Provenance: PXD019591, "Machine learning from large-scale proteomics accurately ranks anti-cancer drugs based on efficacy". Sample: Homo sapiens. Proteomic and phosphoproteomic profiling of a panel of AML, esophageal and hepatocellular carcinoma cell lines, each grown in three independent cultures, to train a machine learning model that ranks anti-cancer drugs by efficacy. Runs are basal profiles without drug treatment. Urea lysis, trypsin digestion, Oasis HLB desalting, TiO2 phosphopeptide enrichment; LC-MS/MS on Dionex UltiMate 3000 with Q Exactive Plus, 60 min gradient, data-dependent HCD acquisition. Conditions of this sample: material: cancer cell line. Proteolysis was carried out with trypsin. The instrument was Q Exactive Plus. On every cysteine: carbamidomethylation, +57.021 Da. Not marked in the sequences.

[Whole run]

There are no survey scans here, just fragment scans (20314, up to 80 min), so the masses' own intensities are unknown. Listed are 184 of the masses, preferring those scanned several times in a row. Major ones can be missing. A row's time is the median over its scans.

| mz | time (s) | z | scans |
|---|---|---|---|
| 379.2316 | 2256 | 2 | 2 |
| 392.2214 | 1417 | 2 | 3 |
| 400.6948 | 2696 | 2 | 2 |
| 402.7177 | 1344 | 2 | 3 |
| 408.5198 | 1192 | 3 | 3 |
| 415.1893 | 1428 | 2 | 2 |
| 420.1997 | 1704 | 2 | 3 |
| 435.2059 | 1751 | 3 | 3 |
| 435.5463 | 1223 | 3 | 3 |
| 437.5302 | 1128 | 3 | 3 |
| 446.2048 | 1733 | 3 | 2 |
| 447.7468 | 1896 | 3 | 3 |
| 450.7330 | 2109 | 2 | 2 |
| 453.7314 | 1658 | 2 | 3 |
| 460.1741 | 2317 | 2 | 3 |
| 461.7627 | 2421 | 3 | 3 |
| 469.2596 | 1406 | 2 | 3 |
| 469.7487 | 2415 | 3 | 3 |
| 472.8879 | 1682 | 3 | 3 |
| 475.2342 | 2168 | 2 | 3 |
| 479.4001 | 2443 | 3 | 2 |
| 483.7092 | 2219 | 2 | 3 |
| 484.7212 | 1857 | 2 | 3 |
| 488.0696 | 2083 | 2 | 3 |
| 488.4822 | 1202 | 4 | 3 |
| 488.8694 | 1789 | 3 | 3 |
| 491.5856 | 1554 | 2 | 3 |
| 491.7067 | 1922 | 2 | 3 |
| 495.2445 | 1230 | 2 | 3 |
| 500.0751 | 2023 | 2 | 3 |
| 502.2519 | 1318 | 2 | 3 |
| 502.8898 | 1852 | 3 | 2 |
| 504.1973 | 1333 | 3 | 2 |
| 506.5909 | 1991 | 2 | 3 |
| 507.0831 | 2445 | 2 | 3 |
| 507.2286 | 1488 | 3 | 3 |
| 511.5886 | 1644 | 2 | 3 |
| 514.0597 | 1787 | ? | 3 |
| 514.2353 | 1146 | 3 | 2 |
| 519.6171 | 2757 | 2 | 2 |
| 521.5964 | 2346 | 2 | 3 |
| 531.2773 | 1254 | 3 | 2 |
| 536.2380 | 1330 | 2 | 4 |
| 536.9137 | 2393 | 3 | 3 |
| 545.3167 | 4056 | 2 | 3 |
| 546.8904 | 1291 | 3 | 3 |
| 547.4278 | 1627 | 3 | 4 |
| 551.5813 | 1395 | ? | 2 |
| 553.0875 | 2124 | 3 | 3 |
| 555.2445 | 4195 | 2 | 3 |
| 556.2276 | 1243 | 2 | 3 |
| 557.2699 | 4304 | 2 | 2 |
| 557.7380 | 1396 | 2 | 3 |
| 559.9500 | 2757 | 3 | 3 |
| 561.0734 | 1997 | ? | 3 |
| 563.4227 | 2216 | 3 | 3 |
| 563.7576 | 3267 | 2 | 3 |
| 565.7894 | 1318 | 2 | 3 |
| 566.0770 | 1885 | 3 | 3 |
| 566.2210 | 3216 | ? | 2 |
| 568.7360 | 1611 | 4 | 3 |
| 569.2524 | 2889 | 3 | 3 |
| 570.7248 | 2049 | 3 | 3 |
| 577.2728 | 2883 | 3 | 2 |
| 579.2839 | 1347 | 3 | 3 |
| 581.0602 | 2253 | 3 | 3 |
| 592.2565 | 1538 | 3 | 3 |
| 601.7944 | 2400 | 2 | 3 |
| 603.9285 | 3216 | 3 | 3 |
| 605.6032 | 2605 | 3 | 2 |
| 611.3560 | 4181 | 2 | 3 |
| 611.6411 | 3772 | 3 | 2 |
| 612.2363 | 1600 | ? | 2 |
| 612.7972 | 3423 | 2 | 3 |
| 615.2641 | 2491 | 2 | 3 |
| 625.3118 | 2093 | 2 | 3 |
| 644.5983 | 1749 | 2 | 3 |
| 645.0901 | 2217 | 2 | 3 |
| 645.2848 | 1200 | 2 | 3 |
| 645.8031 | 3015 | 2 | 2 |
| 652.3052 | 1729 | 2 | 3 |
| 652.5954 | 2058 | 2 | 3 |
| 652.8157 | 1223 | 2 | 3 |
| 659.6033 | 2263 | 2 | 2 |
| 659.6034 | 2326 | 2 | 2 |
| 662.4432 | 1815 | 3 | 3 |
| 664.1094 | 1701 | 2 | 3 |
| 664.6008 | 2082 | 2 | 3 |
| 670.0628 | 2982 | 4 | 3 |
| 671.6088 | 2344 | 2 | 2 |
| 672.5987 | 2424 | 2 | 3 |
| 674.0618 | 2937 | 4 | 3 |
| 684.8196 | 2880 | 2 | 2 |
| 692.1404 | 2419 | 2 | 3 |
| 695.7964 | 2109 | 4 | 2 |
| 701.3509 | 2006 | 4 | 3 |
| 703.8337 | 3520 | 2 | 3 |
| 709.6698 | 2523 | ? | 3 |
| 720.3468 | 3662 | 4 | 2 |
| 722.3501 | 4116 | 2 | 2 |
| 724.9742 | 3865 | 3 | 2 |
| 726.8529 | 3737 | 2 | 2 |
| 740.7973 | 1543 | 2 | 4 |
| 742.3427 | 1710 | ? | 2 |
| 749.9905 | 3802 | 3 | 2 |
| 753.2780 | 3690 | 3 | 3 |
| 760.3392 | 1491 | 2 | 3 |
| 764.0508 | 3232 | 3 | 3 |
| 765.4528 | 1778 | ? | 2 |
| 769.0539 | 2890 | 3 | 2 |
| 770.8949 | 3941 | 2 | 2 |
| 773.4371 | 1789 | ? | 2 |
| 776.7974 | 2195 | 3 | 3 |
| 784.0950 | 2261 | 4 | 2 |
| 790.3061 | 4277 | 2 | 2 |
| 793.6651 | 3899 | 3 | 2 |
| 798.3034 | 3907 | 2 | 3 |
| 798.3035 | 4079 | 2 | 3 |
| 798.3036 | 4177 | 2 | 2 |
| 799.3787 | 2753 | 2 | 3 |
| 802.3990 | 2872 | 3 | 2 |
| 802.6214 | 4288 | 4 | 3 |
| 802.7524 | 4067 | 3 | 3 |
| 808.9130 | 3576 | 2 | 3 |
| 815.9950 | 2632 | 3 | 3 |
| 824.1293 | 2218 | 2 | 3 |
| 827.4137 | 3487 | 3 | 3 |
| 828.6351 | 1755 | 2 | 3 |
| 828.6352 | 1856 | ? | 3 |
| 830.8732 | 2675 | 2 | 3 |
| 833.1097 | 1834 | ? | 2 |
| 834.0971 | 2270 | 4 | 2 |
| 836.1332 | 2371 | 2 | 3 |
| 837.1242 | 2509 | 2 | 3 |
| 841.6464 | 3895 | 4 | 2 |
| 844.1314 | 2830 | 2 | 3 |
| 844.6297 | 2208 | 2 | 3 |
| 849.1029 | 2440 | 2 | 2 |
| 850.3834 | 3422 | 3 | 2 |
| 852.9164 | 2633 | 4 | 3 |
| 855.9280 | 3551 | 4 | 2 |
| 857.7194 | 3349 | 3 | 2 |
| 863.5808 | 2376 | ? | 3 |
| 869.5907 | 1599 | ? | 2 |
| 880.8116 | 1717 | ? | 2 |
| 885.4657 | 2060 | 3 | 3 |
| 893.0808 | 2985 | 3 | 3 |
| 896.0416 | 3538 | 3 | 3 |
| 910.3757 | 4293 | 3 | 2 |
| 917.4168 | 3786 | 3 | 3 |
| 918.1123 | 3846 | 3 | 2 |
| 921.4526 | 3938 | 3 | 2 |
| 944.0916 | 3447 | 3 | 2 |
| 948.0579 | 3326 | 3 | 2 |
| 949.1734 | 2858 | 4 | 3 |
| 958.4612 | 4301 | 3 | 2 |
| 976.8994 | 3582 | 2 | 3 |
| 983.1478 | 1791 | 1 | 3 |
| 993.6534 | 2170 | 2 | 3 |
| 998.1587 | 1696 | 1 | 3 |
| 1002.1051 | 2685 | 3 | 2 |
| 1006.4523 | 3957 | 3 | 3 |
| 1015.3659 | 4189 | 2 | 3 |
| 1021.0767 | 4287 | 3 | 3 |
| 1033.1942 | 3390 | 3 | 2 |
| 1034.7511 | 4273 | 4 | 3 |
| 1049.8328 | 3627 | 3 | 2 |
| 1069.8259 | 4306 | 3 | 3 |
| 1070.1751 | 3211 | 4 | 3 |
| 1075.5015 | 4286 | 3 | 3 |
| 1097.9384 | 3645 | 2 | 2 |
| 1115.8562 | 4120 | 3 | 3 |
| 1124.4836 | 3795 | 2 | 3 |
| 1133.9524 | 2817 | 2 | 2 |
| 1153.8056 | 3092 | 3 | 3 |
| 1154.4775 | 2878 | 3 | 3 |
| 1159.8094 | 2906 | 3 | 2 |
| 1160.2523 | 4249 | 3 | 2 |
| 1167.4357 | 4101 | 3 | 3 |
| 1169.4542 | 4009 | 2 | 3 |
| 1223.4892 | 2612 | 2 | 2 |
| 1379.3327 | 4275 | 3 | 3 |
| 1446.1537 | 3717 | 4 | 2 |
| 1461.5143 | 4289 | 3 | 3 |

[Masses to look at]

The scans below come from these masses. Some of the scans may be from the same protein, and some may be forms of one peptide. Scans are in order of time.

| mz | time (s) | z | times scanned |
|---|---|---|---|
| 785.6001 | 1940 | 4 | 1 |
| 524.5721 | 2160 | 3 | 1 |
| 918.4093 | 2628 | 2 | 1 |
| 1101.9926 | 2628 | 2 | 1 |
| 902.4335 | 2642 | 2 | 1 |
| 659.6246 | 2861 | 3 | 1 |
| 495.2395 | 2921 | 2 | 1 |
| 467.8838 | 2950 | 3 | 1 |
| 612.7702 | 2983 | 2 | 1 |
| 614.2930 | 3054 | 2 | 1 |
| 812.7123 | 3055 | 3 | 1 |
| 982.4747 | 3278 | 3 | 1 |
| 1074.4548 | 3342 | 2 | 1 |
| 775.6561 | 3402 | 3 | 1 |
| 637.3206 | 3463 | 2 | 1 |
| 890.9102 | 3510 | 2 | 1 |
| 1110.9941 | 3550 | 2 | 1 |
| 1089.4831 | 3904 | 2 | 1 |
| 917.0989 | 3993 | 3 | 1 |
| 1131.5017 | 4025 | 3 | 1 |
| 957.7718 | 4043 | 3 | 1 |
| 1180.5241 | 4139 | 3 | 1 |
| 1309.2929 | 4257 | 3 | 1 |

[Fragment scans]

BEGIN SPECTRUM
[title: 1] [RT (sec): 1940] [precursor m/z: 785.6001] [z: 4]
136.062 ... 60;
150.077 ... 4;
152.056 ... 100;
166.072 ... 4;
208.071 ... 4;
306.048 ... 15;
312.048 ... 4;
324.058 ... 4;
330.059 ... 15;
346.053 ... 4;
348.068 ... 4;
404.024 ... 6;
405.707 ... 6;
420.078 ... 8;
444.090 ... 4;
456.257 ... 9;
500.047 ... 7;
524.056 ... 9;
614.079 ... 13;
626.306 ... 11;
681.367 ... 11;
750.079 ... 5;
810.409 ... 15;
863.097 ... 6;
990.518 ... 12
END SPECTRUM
Candidates, best first:
- RVAEPGAEATSSTGEESGS[+79.9663]EHPPAVPMHNK | very low
- RVAEPGAEATS[+79.9663]STGEESGSEHPPAVPMHNK | very low
- RVAEPGAEATSSTGEES[+79.9663]GSEHPPAVPMHNK | very low
- RVAEPGAEATSS[+79.9663]TGEESGSEHPPAVPMHNK | very low
Protein: Ribosomal RNA processing protein 1 homolog B (RRP1B, Q14684), if the peptide is right
Matched peaks (top candidate): 810.409 = b8 | 990.518 = y9 | 626.306 = y5 | 681.367 = b7 | 456.257 = b4 | 405.707 = b8²⁺

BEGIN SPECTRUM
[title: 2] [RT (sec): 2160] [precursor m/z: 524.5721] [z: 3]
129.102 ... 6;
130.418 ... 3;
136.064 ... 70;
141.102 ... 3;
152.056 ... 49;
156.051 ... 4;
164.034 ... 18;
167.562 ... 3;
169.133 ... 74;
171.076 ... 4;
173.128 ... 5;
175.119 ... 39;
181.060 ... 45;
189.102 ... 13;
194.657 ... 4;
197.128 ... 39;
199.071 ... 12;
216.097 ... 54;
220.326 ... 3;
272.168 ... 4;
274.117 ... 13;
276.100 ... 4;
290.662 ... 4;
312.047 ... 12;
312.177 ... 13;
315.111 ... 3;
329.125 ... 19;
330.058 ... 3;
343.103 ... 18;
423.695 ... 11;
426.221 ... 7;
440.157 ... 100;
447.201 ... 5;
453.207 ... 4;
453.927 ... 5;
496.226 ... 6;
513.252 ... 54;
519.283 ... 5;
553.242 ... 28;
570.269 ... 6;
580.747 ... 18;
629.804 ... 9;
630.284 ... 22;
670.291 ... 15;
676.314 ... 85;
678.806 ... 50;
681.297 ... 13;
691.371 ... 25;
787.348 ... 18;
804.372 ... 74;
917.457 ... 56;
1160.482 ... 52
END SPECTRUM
Candidates, best first:
- SQPVY[+79.9663]IQYSNHR | high
Protein: Polypyrimidine tract-binding protein 3 (PTBP3, O95758)
Matched peaks: 440.157 = int PVY[+79.9663] | 676.314 = y5 | 169.133 = int PV-CO | 804.372 = y6 | 917.457 = y7 | 216.097 = b2 | 513.252 = y4 | 1160.482 = y8 | 678.806 = y10²⁺ | 175.119 = y1 | 197.128 = int PV | 553.242 = int PVY[+79.9663]I | 630.284 = y9²⁺ | 580.747 = y8²⁺ | 787.348 = y6-NH3 | 343.103 = int VY[+79.9663] | 670.291 = y10-NH3²⁺ | 312.177 = y2 | 681.297 = int PVY[+79.9663]IQ | 199.071 = b2-NH3 | 426.221 = y3 | 496.226 = y4-NH3 | 315.111 = int VY[+79.9663]-CO

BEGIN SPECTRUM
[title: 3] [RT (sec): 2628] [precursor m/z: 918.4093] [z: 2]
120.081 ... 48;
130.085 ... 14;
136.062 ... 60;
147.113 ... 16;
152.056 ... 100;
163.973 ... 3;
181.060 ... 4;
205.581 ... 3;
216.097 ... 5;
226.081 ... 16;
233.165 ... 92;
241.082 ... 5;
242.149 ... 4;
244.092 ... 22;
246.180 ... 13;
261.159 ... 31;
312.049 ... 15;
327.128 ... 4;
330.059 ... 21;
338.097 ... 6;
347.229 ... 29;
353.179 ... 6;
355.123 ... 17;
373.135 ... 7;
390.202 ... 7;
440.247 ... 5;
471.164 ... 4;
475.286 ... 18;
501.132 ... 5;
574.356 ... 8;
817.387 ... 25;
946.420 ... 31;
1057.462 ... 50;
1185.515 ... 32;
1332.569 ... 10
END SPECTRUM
Candidates, best first:
- FIENEEQEY[+79.9663]VQTVK | high
Protein: Annexin A1 (ANXA1, P04083)
Matched peaks: 233.165 = a2 | 1057.462 = y8-NH3 | 120.081 = imm F | 1185.515 = y9-H2O | 261.159 = b2 | 946.420 = y7 | 347.229 = y3 | 817.387 = y6 | 244.092 = int EN | 475.286 = y4 | 355.123 = int ENE-H2O | 147.113 = y1 | 226.081 = int EN-H2O | 130.085 = y1-NH3 | 246.180 = y2 | 1332.569 = y10 | 574.356 = y5 | 390.202 = b3 | 373.135 = int ENE | 216.097 = int EN-CO | 471.164 = int Y[+79.9663]VQ

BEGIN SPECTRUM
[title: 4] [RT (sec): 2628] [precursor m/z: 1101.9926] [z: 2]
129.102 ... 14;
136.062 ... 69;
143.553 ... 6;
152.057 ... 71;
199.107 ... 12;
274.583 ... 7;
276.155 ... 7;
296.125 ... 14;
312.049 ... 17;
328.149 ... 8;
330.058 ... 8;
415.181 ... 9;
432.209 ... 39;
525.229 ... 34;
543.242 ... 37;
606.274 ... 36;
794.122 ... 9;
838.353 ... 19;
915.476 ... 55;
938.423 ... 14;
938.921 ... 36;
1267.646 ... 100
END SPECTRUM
Candidates, best first:
- TPESQPDT[+79.9663]PPGTPLVSQDEK | fairly high
Protein: Bifunctional polynucleotide phosphatase/kinase (PNKP, Q96T60)
Matched peaks: 1267.646 = y12 | 915.476 = y8 | 543.242 = b5 | 606.274 = y5 | 525.229 = b5-H2O | 838.353 = b8-H3PO4 | 129.102 = y1-H2O | 938.423 = y17²⁺ | 199.107 = b2 | 415.181 = b4 | 328.149 = b3 | 276.155 = y2

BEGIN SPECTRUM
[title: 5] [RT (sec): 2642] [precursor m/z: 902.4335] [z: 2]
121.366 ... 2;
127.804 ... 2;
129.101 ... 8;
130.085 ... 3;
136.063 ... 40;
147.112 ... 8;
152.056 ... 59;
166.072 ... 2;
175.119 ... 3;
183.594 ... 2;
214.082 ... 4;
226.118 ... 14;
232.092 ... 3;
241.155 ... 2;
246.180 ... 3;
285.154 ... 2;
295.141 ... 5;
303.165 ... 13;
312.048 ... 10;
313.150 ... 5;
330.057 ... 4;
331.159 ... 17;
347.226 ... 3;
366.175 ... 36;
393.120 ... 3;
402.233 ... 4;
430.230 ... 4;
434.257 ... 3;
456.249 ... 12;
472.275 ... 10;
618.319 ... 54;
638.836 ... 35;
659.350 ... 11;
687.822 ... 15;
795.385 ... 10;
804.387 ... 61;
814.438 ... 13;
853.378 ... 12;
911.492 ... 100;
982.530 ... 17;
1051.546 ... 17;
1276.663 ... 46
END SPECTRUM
Candidates, best first:
- SSGVVPQS[+79.9663]APPVPTASSR | high
Protein: ETS translocation variant 3 (ETV3, P41162)
Matched peaks: 911.492 = y9 | 618.319 = y6 | 1276.663 = y13-H3PO4 | 638.836 = y13-H3PO4²⁺ | 1051.546 = y11-H3PO4 | 982.530 = y10 | 331.159 = b4 | 687.822 = y13²⁺ | 226.118 = int PQ | 303.165 = a4 | 814.438 = y8 | 456.249 = y9²⁺ | 313.150 = b4-H2O | 430.230 = b5 | 214.082 = b3-H2O | 402.233 = a5 | 175.119 = y1 | 232.092 = b3

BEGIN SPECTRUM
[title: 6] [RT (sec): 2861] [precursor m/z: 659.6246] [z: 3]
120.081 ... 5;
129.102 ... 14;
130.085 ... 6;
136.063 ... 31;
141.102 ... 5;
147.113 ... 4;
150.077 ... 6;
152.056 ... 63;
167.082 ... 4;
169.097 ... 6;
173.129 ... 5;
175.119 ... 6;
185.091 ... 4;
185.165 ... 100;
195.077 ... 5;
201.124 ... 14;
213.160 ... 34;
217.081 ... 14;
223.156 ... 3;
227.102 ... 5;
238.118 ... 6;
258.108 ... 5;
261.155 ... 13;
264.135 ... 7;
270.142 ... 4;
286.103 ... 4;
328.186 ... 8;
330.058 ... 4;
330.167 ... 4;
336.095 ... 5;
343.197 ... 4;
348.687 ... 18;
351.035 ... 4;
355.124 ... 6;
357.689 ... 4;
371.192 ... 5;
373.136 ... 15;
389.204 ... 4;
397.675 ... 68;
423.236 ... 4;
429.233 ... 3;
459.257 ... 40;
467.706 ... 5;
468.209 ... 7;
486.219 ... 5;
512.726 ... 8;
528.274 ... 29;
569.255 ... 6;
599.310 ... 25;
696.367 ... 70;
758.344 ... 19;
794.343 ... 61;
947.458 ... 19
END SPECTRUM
Candidates, best first:
- VLDTSS[+79.9663]LTQSAPAS[+79.9663]PTNK | very low
- VLDTSSLT[+79.9663]QSAPAS[+79.9663]PTNK | very low
- VLDTSSLTQS[+79.9663]APAS[+79.9663]PTNK | very low
- VLDTS[+79.9663]SLTQSAPAS[+79.9663]PTNK | very low
Protein: Regulatory-associated protein of mTOR (RPTOR, Q8N122)
Matched peaks (top candidate): 185.165 = a2 | 696.367 = y7-H3PO4 | 397.675 = y7²⁺ | 794.343 = y7 | 459.257 = y4 | 213.160 = b2 | 528.274 = y5-H3PO4 | 599.310 = y6-H3PO4 | 348.687 = y7-H3PO4²⁺ | 129.102 = y1-H2O | 217.081 = int DT | 261.155 = y2 | 328.186 = b3 | 169.097 = int AP | 130.085 = y1-NH3 | 336.095 = int PAS[+79.9663] | 141.102 = int AP-CO | 467.706 = y9-H2O²⁺ | 147.113 = y1 | 330.167 = int LDT | 343.197 = int LTQ | 429.233 = b4

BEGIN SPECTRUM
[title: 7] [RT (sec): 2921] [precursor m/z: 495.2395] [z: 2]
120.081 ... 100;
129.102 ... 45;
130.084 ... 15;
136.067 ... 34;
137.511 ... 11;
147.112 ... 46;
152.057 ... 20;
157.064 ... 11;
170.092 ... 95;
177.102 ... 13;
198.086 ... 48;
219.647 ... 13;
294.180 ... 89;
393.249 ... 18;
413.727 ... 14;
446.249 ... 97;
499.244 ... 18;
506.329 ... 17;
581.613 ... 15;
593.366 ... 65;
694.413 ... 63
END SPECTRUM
Candidates, best first:
- GS[+79.9663]ATSLVFK | high
Protein: Poly(ADP-ribose) glycohydrolase (PARG, Q86W56)
Matched peaks: 120.081 = imm F | 446.249 = prec-H3PO4²⁺ | 294.180 = y2 | 593.366 = y5 | 694.413 = y6 | 198.086 = b3-H3PO4 | 147.112 = y1 | 129.102 = y1-H2O | 393.249 = y3 | 506.329 = y4 | 130.084 = y1-NH3

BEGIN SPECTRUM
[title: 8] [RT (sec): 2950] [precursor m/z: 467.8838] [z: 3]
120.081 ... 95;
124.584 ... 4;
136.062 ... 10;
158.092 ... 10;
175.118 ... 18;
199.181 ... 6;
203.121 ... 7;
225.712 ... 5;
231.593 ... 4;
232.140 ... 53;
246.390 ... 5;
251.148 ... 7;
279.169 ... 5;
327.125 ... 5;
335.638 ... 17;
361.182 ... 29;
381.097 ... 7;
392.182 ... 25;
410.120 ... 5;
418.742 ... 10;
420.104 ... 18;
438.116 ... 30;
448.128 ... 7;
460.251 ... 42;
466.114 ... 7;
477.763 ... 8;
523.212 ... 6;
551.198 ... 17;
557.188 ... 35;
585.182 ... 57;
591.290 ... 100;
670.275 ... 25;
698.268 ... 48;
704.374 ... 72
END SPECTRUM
Candidates, best first:
- FGY[+79.9663]HIIMVEGR | high
Protein: Peptidyl-prolyl cis-trans isomerase NIMA-interacting 4 (PIN4, Q9Y237)
Matched peaks: 591.290 = y5 | 120.081 = imm F | 704.374 = y6 | 585.182 = b4 | 232.140 = y2 | 698.268 = b5 | 460.251 = y4 | 557.188 = a4 | 438.116 = int GY[+79.9663]H | 361.182 = y3 | 670.275 = a5 | 175.118 = y1 | 551.198 = int GY[+79.9663]HI | 158.092 = y1-NH3 | 477.763 = y8²⁺ | 448.128 = b3 | 381.097 = int Y[+79.9663]H | 251.148 = int HI

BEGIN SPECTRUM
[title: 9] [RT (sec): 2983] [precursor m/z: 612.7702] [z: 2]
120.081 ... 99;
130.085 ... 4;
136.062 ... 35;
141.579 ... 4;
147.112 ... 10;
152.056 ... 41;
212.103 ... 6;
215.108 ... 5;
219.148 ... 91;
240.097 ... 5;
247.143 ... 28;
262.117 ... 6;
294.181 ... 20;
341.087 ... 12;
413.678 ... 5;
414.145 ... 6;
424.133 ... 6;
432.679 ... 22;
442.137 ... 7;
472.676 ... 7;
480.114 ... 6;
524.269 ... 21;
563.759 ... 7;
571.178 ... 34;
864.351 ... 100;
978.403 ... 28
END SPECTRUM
Candidates, best first:
- VFNPY[+79.9663]TEFK | high
Protein: EF-hand domain-containing protein D2 (EFHD2, Q96C19)
Matched peaks: 864.351 = y6 | 120.081 = imm F | 219.148 = a2 | 571.178 = int PY[+79.9663]TE | 247.143 = b2 | 432.679 = y6²⁺ | 524.269 = y4 | 294.181 = y2 | 341.087 = int PY[+79.9663] | 147.112 = y1 | 442.137 = int PY[+79.9663]T | 212.103 = int NP | 262.117 = int FN | 130.085 = y1-NH3

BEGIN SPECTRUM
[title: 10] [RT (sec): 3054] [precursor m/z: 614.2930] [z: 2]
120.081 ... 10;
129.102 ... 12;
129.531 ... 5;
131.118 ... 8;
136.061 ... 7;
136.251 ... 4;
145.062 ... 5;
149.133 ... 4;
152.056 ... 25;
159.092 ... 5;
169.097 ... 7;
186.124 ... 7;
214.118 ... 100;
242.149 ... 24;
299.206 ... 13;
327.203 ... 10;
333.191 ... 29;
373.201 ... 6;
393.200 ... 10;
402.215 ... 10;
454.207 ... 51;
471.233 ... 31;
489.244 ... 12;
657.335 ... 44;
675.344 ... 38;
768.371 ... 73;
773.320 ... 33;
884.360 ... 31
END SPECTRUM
Candidates, best first:
- GGVIQSVSS[+79.9663]WK | fairly high
- GGVIQSVS[+79.9663]SWK | very low
Protein: Protein ARK2N (ARK2N, Q96B23)
Matched peaks (top candidate): 214.118 = b3 | 675.344 = y6-H3PO4 | 773.320 = y6 | 884.360 = y7-NH3 | 333.191 = y2 | 242.149 = int IQ | 299.206 = a4 | 129.102 = y1-H2O | 489.244 = y4-H3PO4 | 402.215 = y3-H3PO4 | 327.203 = b4 | 186.124 = a3 | 159.092 = imm W

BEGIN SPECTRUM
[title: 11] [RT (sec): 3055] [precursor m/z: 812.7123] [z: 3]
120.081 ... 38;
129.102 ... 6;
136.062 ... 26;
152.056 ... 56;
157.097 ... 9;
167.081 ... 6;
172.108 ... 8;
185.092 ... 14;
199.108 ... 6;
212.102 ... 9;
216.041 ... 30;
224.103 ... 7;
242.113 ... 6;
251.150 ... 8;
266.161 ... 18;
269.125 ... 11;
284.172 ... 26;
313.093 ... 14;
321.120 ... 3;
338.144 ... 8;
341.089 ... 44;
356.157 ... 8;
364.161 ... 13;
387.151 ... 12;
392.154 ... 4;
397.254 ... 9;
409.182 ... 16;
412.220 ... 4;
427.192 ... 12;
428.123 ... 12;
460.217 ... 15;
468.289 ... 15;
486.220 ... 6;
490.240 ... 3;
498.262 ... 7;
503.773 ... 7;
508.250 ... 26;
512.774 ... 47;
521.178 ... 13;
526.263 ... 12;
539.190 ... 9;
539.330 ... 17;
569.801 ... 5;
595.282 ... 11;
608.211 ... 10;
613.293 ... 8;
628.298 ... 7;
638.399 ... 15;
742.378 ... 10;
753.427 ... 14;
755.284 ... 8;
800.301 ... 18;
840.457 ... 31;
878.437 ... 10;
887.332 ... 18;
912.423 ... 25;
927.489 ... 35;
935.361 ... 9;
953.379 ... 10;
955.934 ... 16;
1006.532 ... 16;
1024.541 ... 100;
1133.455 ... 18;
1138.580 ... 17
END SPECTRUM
Candidates, best first:
- GGPGSAVSPY[+79.9663]PTFNPSSDVAALHK | high
Protein: Annexin A1 (ANXA1, P04083)
Matched peaks: 1024.541 = y10 | 512.774 = y10²⁺ | 341.089 = int PY[+79.9663] | 120.081 = imm F | 927.489 = y9 | 840.457 = y8 | 216.041 = imm Y(ph) | 284.172 = y2 | 508.250 = b7-H2O | 912.423 = y16²⁺ | 1133.455 = b12-H2O | 800.301 = int PY[+79.9663]PTFN | 266.161 = y2-H2O | 1138.580 = y11 | 539.330 = y5 | 955.934 = y17²⁺ | 1006.532 = y10-H2O | 409.182 = b6-H2O | 460.217 = int PTFN | 468.289 = y4 | 638.399 = y6 | 753.427 = y7 | 185.092 = int SP | 313.093 = int PY[+79.9663]-CO | 387.151 = int PSSD | 428.123 = int SPY[+79.9663] | 427.192 = b6 | 526.263 = b7 | 269.125 = b4 | 595.282 = b8-H2O | 742.378 = y14²⁺ | 953.379 = b10 | 397.254 = y3 | 212.102 = b3 | 935.361 = b10-H2O | 539.190 = int PY[+79.9663]PT | 157.097 = int SP-CO | 338.144 = b5-H2O | 251.150 = int LH | 356.157 = b5 | 613.293 = b8 | 224.103 = int PGS-H2O | 503.773 = y10-H2O²⁺ | 199.108 = int PT | 242.113 = int PGS | 129.102 = y1-H2O | 486.220 = int PSSDV | 167.081 = int SP-H2O | 569.801 = y11²⁺ | 412.220 = y8-NH3²⁺

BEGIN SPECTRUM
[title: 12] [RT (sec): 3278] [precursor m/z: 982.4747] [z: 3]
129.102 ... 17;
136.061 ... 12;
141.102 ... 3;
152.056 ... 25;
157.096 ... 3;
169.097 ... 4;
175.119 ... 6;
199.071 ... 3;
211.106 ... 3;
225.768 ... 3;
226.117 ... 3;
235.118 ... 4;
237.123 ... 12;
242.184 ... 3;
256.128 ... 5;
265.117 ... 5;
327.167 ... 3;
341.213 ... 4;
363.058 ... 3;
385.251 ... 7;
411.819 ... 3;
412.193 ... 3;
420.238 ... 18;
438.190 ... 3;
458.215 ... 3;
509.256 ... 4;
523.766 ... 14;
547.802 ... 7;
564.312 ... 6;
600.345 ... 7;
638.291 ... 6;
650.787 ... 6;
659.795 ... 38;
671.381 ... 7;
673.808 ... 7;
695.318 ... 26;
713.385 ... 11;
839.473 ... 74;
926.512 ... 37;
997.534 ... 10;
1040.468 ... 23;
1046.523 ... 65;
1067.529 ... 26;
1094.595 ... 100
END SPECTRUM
Candidates, best first:
- LKSTVDS[+79.9663]PPWQLESSDPASPAASQPLR selected as M+1 | low
- LKS[+79.9663]TVDSPPWQLESSDPASPAASQPLR selected as M+1 | very low
- LKST[+79.9663]VDSPPWQLESSDPASPAASQPLR selected as M+1 | very low
Protein: Protein Daple (CCDC88C, Q9P219)
Matched peaks (top candidate): 1094.595 = y11 | 839.473 = y8 | 926.512 = y9 | 1067.529 = y20²⁺ | 420.238 = y8²⁺ | 713.385 = b7-H3PO4 | 997.534 = y10 | 547.802 = y11²⁺ | 385.251 = y3 | 600.345 = y5 | 671.381 = y6 | 175.119 = y1 | 256.128 = int PAS | 169.097 = int PA | 226.117 = int QP | 242.184 = b2 | 327.167 = int ASPA | 141.102 = int PA-CO

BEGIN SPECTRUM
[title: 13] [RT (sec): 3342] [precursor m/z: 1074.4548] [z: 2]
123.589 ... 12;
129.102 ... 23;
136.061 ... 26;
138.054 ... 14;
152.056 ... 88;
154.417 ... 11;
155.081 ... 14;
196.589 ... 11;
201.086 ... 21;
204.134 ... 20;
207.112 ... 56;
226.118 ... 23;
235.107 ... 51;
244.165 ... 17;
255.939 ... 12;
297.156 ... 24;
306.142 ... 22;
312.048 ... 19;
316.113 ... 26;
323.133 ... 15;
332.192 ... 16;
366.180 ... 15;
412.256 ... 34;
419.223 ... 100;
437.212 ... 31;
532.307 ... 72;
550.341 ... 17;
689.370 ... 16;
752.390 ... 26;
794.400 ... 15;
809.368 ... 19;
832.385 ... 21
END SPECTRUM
Candidates, best first:
- SFAEDIS[+79.9663]ADEDDQILSQGK | fairly high
Protein: Ribosomal RNA processing protein 1 homolog B (RRP1B, Q14684)
Matched peaks: 419.223 = y4 | 532.307 = y5 | 207.112 = a2 | 235.107 = b2 | 316.113 = int AED | 129.102 = y1-H2O | 306.142 = b3 | 204.134 = y2 | 332.192 = y3

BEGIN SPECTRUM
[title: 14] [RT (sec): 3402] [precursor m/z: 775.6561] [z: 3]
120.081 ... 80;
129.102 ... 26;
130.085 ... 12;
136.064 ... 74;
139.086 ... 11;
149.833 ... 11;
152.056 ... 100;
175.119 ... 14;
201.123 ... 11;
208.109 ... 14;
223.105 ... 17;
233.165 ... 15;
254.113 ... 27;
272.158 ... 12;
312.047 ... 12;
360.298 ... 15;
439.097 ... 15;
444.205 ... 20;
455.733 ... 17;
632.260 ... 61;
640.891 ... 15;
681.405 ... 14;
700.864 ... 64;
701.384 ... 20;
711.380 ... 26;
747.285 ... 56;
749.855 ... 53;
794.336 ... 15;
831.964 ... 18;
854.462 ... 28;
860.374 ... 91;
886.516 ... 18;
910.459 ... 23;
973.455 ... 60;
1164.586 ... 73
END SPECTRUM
Candidates, best first:
- S[+79.9663]PSYTNDSTATFIIDGMHCK | low
- SPS[+79.9663]YTNDSTATFIIDGMHCK | very low
- SPSYTNDS[+79.9663]TATFIIDGMHCK | very low
- SPSY[+79.9663]TNDSTATFIIDGMHCK | very low
Protein: Copper-transporting ATPase 1 (ATP7A, Q04656), if the peptide is right
Matched peaks (top candidate): 860.374 = y7 | 120.081 = imm F | 632.260 = y5 | 973.455 = y8 | 747.285 = y6 | 254.113 = b3-H3PO4 | 129.102 = y1-H2O | 444.205 = y3 | 130.085 = y1-NH3

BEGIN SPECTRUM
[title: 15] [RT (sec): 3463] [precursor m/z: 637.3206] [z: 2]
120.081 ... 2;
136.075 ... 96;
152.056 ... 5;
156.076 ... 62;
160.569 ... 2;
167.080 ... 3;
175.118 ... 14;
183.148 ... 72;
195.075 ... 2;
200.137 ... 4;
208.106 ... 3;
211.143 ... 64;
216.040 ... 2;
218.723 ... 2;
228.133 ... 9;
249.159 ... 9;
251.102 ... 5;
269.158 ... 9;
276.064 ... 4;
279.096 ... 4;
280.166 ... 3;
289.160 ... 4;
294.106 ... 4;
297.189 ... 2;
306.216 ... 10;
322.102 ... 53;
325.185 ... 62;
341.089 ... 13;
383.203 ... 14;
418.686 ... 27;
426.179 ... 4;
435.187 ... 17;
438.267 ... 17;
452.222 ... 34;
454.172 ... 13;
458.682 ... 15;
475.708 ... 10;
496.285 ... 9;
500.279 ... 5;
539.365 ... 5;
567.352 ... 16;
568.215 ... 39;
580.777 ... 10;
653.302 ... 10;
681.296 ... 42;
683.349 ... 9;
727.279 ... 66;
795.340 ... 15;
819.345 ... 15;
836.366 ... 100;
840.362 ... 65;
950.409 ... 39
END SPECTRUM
Candidates, best first:
- IPLNPY[+79.9663]LNLH | high
Protein: Isoform 2 of Ribonucleoprotein PTB-binding 1 (RAVER1, Q8IY67-2)
Matched peaks: 836.366 = y6 | 136.075 = imm Y | 183.148 = a2 | 211.143 = b2 | 156.076 = y1 | 325.185 = int PLN | 681.296 = int PY[+79.9663]LNL | 950.409 = y7 | 568.215 = int LNPY[+79.9663] | 418.686 = y6²⁺ | 438.267 = b4 | 819.345 = y6-NH3 | 383.203 = y3 | 341.089 = int PY[+79.9663] | 454.172 = int PY[+79.9663]L | 580.777 = y9²⁺ | 475.708 = y7²⁺ | 306.216 = b3-H2O | 496.285 = y4 | 269.158 = y2 | 228.133 = int LN | 200.137 = int LN-CO | 216.040 = imm Y(ph)

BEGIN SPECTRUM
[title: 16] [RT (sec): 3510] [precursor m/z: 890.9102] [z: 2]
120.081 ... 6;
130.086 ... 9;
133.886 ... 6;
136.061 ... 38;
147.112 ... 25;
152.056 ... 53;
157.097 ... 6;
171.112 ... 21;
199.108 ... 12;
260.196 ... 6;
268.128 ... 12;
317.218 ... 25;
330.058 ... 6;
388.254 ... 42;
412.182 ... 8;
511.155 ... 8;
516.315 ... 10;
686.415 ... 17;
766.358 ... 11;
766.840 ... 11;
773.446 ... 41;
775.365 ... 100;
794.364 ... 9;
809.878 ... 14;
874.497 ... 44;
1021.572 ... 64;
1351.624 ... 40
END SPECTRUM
Candidates, best first:
- SGSPTSY[+79.9663]FTSGLQAGLK | medium
- SGSPTS[+79.9663]YFTSGLQAGLK | very low
Protein: Isoform 2 of Ribonucleoprotein PTB-binding 1 (RAVER1, Q8IY67-2) (or a close relative)
Matched peaks (top candidate): 775.365 = y14²⁺ | 1021.572 = y10 | 874.497 = y9 | 388.254 = y4 | 773.446 = y8 | 1351.624 = y12 | 147.112 = y1 | 317.218 = y3 | 171.112 = int GL | 686.415 = y7 | 809.878 = y15-H2O²⁺ | 199.108 = int PT | 766.358 = y14-H2O²⁺ | 516.315 = y5 | 130.086 = y1-NH3 | 412.182 = b5-H2O | 260.196 = y2 | 120.081 = imm F

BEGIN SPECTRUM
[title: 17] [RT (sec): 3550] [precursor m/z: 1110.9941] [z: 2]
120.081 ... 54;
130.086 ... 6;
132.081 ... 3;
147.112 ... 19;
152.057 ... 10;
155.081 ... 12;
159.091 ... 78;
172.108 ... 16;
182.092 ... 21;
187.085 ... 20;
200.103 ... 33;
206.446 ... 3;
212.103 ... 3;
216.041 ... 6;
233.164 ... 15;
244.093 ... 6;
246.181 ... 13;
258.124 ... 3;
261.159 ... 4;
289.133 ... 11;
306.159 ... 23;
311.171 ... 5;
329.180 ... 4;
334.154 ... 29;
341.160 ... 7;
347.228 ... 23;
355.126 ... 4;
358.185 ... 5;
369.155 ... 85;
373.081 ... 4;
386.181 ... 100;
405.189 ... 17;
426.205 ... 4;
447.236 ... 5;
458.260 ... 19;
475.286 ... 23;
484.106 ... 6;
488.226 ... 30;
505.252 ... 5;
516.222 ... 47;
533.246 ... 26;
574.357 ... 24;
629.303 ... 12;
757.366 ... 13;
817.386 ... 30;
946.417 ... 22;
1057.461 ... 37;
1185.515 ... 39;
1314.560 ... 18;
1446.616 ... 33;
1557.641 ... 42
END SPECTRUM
Against scan 3, this peptide measures about 385.17 Da heavier. Recurring here: scan 3's y1, y2, y3, y4, y5, y6 and y7.
Candidates, best first:
- QAWFIENEEQEY[+79.9663]VQTVK | high
Protein: Annexin A1 (ANXA1, P04083)
Matched peaks: 386.181 = b3 | 369.155 = b3-NH3 | 159.091 = imm W | 120.081 = imm F | 516.222 = b4-NH3 | 1557.641 = y12-H2O | 1185.515 = y9-H2O | 1057.461 = y8-NH3 | 1446.616 = y11 | 200.103 = b2 | 817.386 = y6 | 334.154 = int WF | 533.246 = b4 | 574.357 = y5 | 475.286 = y4 | 347.228 = y3 | 306.159 = int WF-CO | 946.417 = y7 | 182.092 = b2-H2O | 458.260 = y4-NH3 | 147.112 = y1 | 1314.560 = y10-H2O | 405.189 = int AWF | 172.108 = a2 | 233.164 = int FI-CO | 757.366 = b6-H2O | 246.181 = y2 | 629.303 = b5-NH3 | 130.086 = y1-NH3 | 244.093 = int EN | 216.041 = imm Y(ph) | 447.236 = int WFI | 358.185 = a3 | 311.171 = int VQT-H2O | 505.252 = a4 | 261.159 = int FI | 373.081 = int EY[+79.9663] | 329.180 = int VQT | 258.124 = int AW

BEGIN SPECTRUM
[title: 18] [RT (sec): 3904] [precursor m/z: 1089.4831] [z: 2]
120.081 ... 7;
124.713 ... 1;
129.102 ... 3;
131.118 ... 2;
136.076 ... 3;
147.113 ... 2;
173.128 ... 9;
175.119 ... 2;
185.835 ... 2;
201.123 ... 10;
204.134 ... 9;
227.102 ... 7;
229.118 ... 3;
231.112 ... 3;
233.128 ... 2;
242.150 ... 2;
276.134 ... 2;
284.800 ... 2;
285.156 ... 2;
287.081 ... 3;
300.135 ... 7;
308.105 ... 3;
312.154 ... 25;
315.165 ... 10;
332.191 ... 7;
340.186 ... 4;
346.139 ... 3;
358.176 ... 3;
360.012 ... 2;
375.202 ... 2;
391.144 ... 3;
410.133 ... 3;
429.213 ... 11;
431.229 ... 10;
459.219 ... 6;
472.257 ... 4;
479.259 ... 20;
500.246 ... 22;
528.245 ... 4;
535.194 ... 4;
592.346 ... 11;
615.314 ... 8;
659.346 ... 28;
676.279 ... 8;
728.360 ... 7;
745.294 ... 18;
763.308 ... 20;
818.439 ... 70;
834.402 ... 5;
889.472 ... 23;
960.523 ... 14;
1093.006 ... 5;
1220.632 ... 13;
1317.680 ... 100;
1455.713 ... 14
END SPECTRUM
Candidates, best first:
- LDT[+79.9663]FCGSPPYAAPELFQGK | fairly high
Protein: Serine/threonine-protein kinase MARK2 (MARK2, Q7KZI7) (or a close relative)
Matched peaks: 1317.680 = y12 | 818.439 = y7 | 659.346 = y12²⁺ | 312.154 = b3-H3PO4 | 889.472 = y8 | 500.246 = int PPYAA | 763.308 = b7-H3PO4 | 479.259 = y4 | 960.523 = y9 | 1220.632 = y11 | 429.213 = int PPYA | 592.346 = y5 | 315.165 = y3-NH3 | 201.123 = a2 | 204.134 = y2 | 676.279 = b6-H3PO4 | 615.314 = int PELFQ | 120.081 = imm F | 227.102 = int PE | 332.191 = y3 | 459.219 = b4-H3PO4 | 340.186 = int PEL | 410.133 = b3 | 229.118 = b2 | 136.076 = imm Y | 308.105 = int FC | 358.176 = int PPY | 129.102 = y1-H2O | 147.113 = y1 | 276.134 = int FQ

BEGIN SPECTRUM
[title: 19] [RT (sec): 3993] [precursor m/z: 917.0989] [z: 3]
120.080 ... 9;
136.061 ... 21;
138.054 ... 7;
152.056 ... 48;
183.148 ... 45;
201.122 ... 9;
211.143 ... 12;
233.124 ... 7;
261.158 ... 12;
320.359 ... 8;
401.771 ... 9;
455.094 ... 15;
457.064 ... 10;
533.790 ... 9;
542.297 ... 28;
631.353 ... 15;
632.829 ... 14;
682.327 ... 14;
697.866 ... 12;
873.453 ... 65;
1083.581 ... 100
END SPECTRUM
Candidates, best first:
- ALS[+79.9663]YASLDKEDLLS[+79.9663]PINQNTLQR | very low
- ALSYAS[+79.9663]LDKEDLLS[+79.9663]PINQNTLQR | very low
- ALSY[+79.9663]ASLDKEDLLS[+79.9663]PINQNTLQR | very low
Protein: Rapamycin-insensitive companion of mTOR (RICTOR, Q6R327), if the peptide is right
Matched peaks (top candidate): 1083.581 = y9 | 873.453 = y7 | 183.148 = int PI-CO | 542.297 = y9²⁺ | 631.353 = y5 | 682.327 = y11²⁺ | 211.143 = int PI | 201.122 = int SL | 533.790 = y9-NH3²⁺

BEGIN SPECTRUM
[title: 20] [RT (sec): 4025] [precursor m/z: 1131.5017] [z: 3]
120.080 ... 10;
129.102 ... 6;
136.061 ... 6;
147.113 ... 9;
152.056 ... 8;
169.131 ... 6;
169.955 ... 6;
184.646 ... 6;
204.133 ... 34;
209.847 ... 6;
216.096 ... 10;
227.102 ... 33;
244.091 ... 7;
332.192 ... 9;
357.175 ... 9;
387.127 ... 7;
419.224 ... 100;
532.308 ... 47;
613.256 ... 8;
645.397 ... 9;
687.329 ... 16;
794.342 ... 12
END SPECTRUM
Candidates, best first:
- QDLSEGSSISQLSFAEDIS[+79.9663]ADEDDQILSQGK | very low
- QDLSEGSS[+79.9663]ISQLSFAEDISADEDDQILSQGK | very low
- QDLSEGSSISQLS[+79.9663]FAEDISADEDDQILSQGK | very low
- QDLSEGSSIS[+79.9663]QLSFAEDISADEDDQILSQGK | very low
Protein: Ribosomal RNA processing protein 1 homolog B (RRP1B, Q14684), if the peptide is right
Matched peaks (top candidate): 419.224 = y4 | 532.308 = y5 | 204.133 = y2 | 216.096 = a2 | 120.080 = imm F | 357.175 = b3 | 147.113 = y1 | 645.397 = y6 | 332.192 = y3 | 244.091 = b2 | 129.102 = y1-H2O

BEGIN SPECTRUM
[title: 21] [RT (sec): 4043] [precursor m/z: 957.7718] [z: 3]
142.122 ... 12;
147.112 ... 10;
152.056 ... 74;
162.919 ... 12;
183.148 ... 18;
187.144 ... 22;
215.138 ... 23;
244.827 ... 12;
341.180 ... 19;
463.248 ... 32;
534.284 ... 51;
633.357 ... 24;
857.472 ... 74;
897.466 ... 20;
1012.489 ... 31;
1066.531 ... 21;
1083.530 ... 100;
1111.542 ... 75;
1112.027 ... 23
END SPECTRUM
Candidates, best first:
- LTGS[+79.9663]LGCS[+79.9663]IDRLQNIADTYVATQSK | fairly high
- LT[+79.9663]GSLGCS[+79.9663]IDRLQNIADTYVATQSK | very low
Protein: Lysosomal-trafficking regulator (LYST, Q99698)
Matched peaks (top candidate): 1083.530 = y10 | 1111.542 = y20-H3PO4²⁺ | 534.284 = y5 | 463.248 = y4 | 1012.489 = y9 | 633.357 = y6 | 215.138 = b2 | 187.144 = a2 | 897.466 = y8 | 341.180 = b4-H3PO4 | 147.112 = y1

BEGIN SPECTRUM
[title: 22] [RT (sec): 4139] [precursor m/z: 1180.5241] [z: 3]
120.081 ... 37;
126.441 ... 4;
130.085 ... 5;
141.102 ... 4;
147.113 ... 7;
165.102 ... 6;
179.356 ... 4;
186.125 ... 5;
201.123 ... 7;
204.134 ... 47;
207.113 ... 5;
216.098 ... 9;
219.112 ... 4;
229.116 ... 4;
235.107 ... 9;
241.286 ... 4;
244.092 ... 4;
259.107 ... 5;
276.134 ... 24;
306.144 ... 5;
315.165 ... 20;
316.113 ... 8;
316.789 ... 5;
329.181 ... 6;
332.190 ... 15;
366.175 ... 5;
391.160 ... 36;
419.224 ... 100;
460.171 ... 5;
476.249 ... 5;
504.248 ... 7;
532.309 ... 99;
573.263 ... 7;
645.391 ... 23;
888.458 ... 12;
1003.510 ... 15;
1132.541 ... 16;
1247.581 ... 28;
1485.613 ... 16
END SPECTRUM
Compared with scan 13, the neutral mass is about 1391.66 Da heavier. Recurring here: scan 13's y2, y3, y4 and y5.
Candidates, best first:
- FQDLSEGSSISQLSFAEDIS[+79.9663]ADEDDQILSQGK | medium
Protein: Ribosomal RNA processing protein 1 homolog B (RRP1B, Q14684), if the peptide is right
Matched peaks: 419.224 = y4 | 532.309 = y5 | 204.134 = y2 | 120.081 = imm F | 391.160 = b3 | 1247.581 = y11 | 276.134 = b2 | 645.391 = y6 | 315.165 = y3-NH3 | 1132.541 = y10 | 1485.613 = y13 | 332.190 = y3 | 1003.510 = y9 | 235.107 = int SF | 216.098 = int SQ | 316.113 = int AED | 201.123 = int LS | 504.248 = b4 | 573.263 = b5-H2O | 147.113 = y1 | 329.181 = int ISQ | 207.113 = int SF-CO | 259.107 = b2-NH3 | 476.249 = a4 | 186.125 = y2-H2O | 306.144 = int SFA | 130.085 = y1-NH3 | 244.092 = int QD | 219.112 = int FA | 229.116 = int DL

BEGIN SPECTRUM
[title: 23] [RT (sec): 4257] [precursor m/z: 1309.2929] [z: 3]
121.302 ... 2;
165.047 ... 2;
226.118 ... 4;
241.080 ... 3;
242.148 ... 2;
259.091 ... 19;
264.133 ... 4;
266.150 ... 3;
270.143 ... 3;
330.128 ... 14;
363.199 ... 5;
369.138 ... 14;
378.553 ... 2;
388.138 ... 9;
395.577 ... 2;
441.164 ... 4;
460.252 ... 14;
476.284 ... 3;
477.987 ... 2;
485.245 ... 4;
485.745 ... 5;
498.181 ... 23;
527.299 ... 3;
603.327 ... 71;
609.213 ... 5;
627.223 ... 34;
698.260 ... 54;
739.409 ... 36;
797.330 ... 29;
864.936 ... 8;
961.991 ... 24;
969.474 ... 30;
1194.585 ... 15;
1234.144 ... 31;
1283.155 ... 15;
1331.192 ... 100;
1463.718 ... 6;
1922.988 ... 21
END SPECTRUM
Candidates, best first:
- [-17.0265]-QQEEEAVELQPPPPAPLS[+79.9663]PPPPAPTAPQPPGDPLMSR | fairly high
Protein: Phostensin (PPP1R18, Q6NYC8)
Matched peaks: 1331.192 = y27-H3PO4²⁺ | 603.327 = y5 | 698.260 = b6 | 627.223 = b5 | 1234.144 = y25-H3PO4²⁺ | 969.474 = y9 | 797.330 = b7 | 961.991 = y19²⁺ | 498.181 = b4 | 1922.988 = y19 | 259.091 = int EE | 1194.585 = y11 | 460.252 = int PPPPA | 330.128 = int EEA | 369.138 = b3 | 864.936 = y17²⁺ | 1463.718 = y14 | 363.199 = int PPPA | 609.213 = b5-H2O | 485.745 = y9²⁺ M+1 | 226.118 = int QP | 485.245 = y9²⁺ | 476.284 = int PPAPL | 241.080 = int EE-H2O | 266.150 = int PPA | 270.143 = int APT | 242.148 = int LQ

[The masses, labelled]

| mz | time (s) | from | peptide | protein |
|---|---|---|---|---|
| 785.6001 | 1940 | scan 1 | RVAEPGAEATSSTGEESGS[+79.9663]EHPPAVPMHNK (only a guess) | RRP1B, if the peptide is right |
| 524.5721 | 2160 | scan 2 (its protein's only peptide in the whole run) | SQPVY[+79.9663]IQYSNHR | PTBP3 (rests on one peptide) |
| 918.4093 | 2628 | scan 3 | FIENEEQEY[+79.9663]VQTVK | ANXA1 |
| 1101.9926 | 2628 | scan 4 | TPESQPDT[+79.9663]PPGTPLVSQDEK | PNKP |
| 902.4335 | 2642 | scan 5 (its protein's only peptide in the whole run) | SSGVVPQS[+79.9663]APPVPTASSR | ETV3 (rests on one peptide) |
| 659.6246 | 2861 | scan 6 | VLDTSS[+79.9663]LTQSAPAS[+79.9663]PTNK (site uncertain) | RPTOR |
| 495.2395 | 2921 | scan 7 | GS[+79.9663]ATSLVFK | PARG |
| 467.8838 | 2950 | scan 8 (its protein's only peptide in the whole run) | FGY[+79.9663]HIIMVEGR | PIN4 (rests on one peptide) |
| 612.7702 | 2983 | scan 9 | VFNPY[+79.9663]TEFK | EFHD2 |
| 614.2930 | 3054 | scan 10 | GGVIQSVSS[+79.9663]WK (site uncertain) | ARK2N |
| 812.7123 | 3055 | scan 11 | GGPGSAVSPY[+79.9663]PTFNPSSDVAALHK | ANXA1 |
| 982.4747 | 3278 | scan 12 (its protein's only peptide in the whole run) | LKSTVDS[+79.9663]PPWQLESSDPASPAASQPLR selected as M+1 (site uncertain) | CCDC88C (rests on one peptide) |
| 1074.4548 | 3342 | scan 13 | SFAEDIS[+79.9663]ADEDDQILSQGK | RRP1B |
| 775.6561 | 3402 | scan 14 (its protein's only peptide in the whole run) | S[+79.9663]PSYTNDSTATFIIDGMHCK (uncertain) | ATP7A, if the peptide is right (rests on one peptide) |
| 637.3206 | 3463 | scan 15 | IPLNPY[+79.9663]LNLH | RAVER1 |
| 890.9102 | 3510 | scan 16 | SGSPTSY[+79.9663]FTSGLQAGLK (site uncertain) | RAVER1 (or a close relative) |
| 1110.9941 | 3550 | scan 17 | QAWFIENEEQEY[+79.9663]VQTVK | ANXA1 |
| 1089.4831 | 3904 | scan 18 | LDT[+79.9663]FCGSPPYAAPELFQGK | MARK2 (or a close relative) |
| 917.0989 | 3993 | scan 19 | ALS[+79.9663]YASLDKEDLLS[+79.9663]PINQNTLQR (only a guess) | RICTOR, if the peptide is right |
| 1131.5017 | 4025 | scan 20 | QDLSEGSSISQLSFAEDIS[+79.9663]ADEDDQILSQGK (only a guess) | RRP1B, if the peptide is right |
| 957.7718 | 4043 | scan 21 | LTGS[+79.9663]LGCS[+79.9663]IDRLQNIADTYVATQSK (site uncertain) | LYST |
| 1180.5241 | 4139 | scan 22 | FQDLSEGSSISQLSFAEDIS[+79.9663]ADEDDQILSQGK (uncertain) | RRP1B, if the peptide is right |
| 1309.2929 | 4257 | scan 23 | [-17.0265]-QQEEEAVELQPPPPAPLS[+79.9663]PPPPAPTAPQPPGDPLMSR | PPP1R18 |

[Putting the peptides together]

- Scans 3, 11 and 17: 3 peptides of Annexin A1 (ANXA1, P04083). These scans cover residues 10-26 and 30-53 of its 346 residues.
- Scans 15 and 16: 2 peptides of Isoform 2 of Ribonucleoprotein PTB-binding 1 (RAVER1, Q8IY67-2). These scans cover residues 504-513 and 641-657 of its 739 residues. 1 of the peptides could also come from a close relative.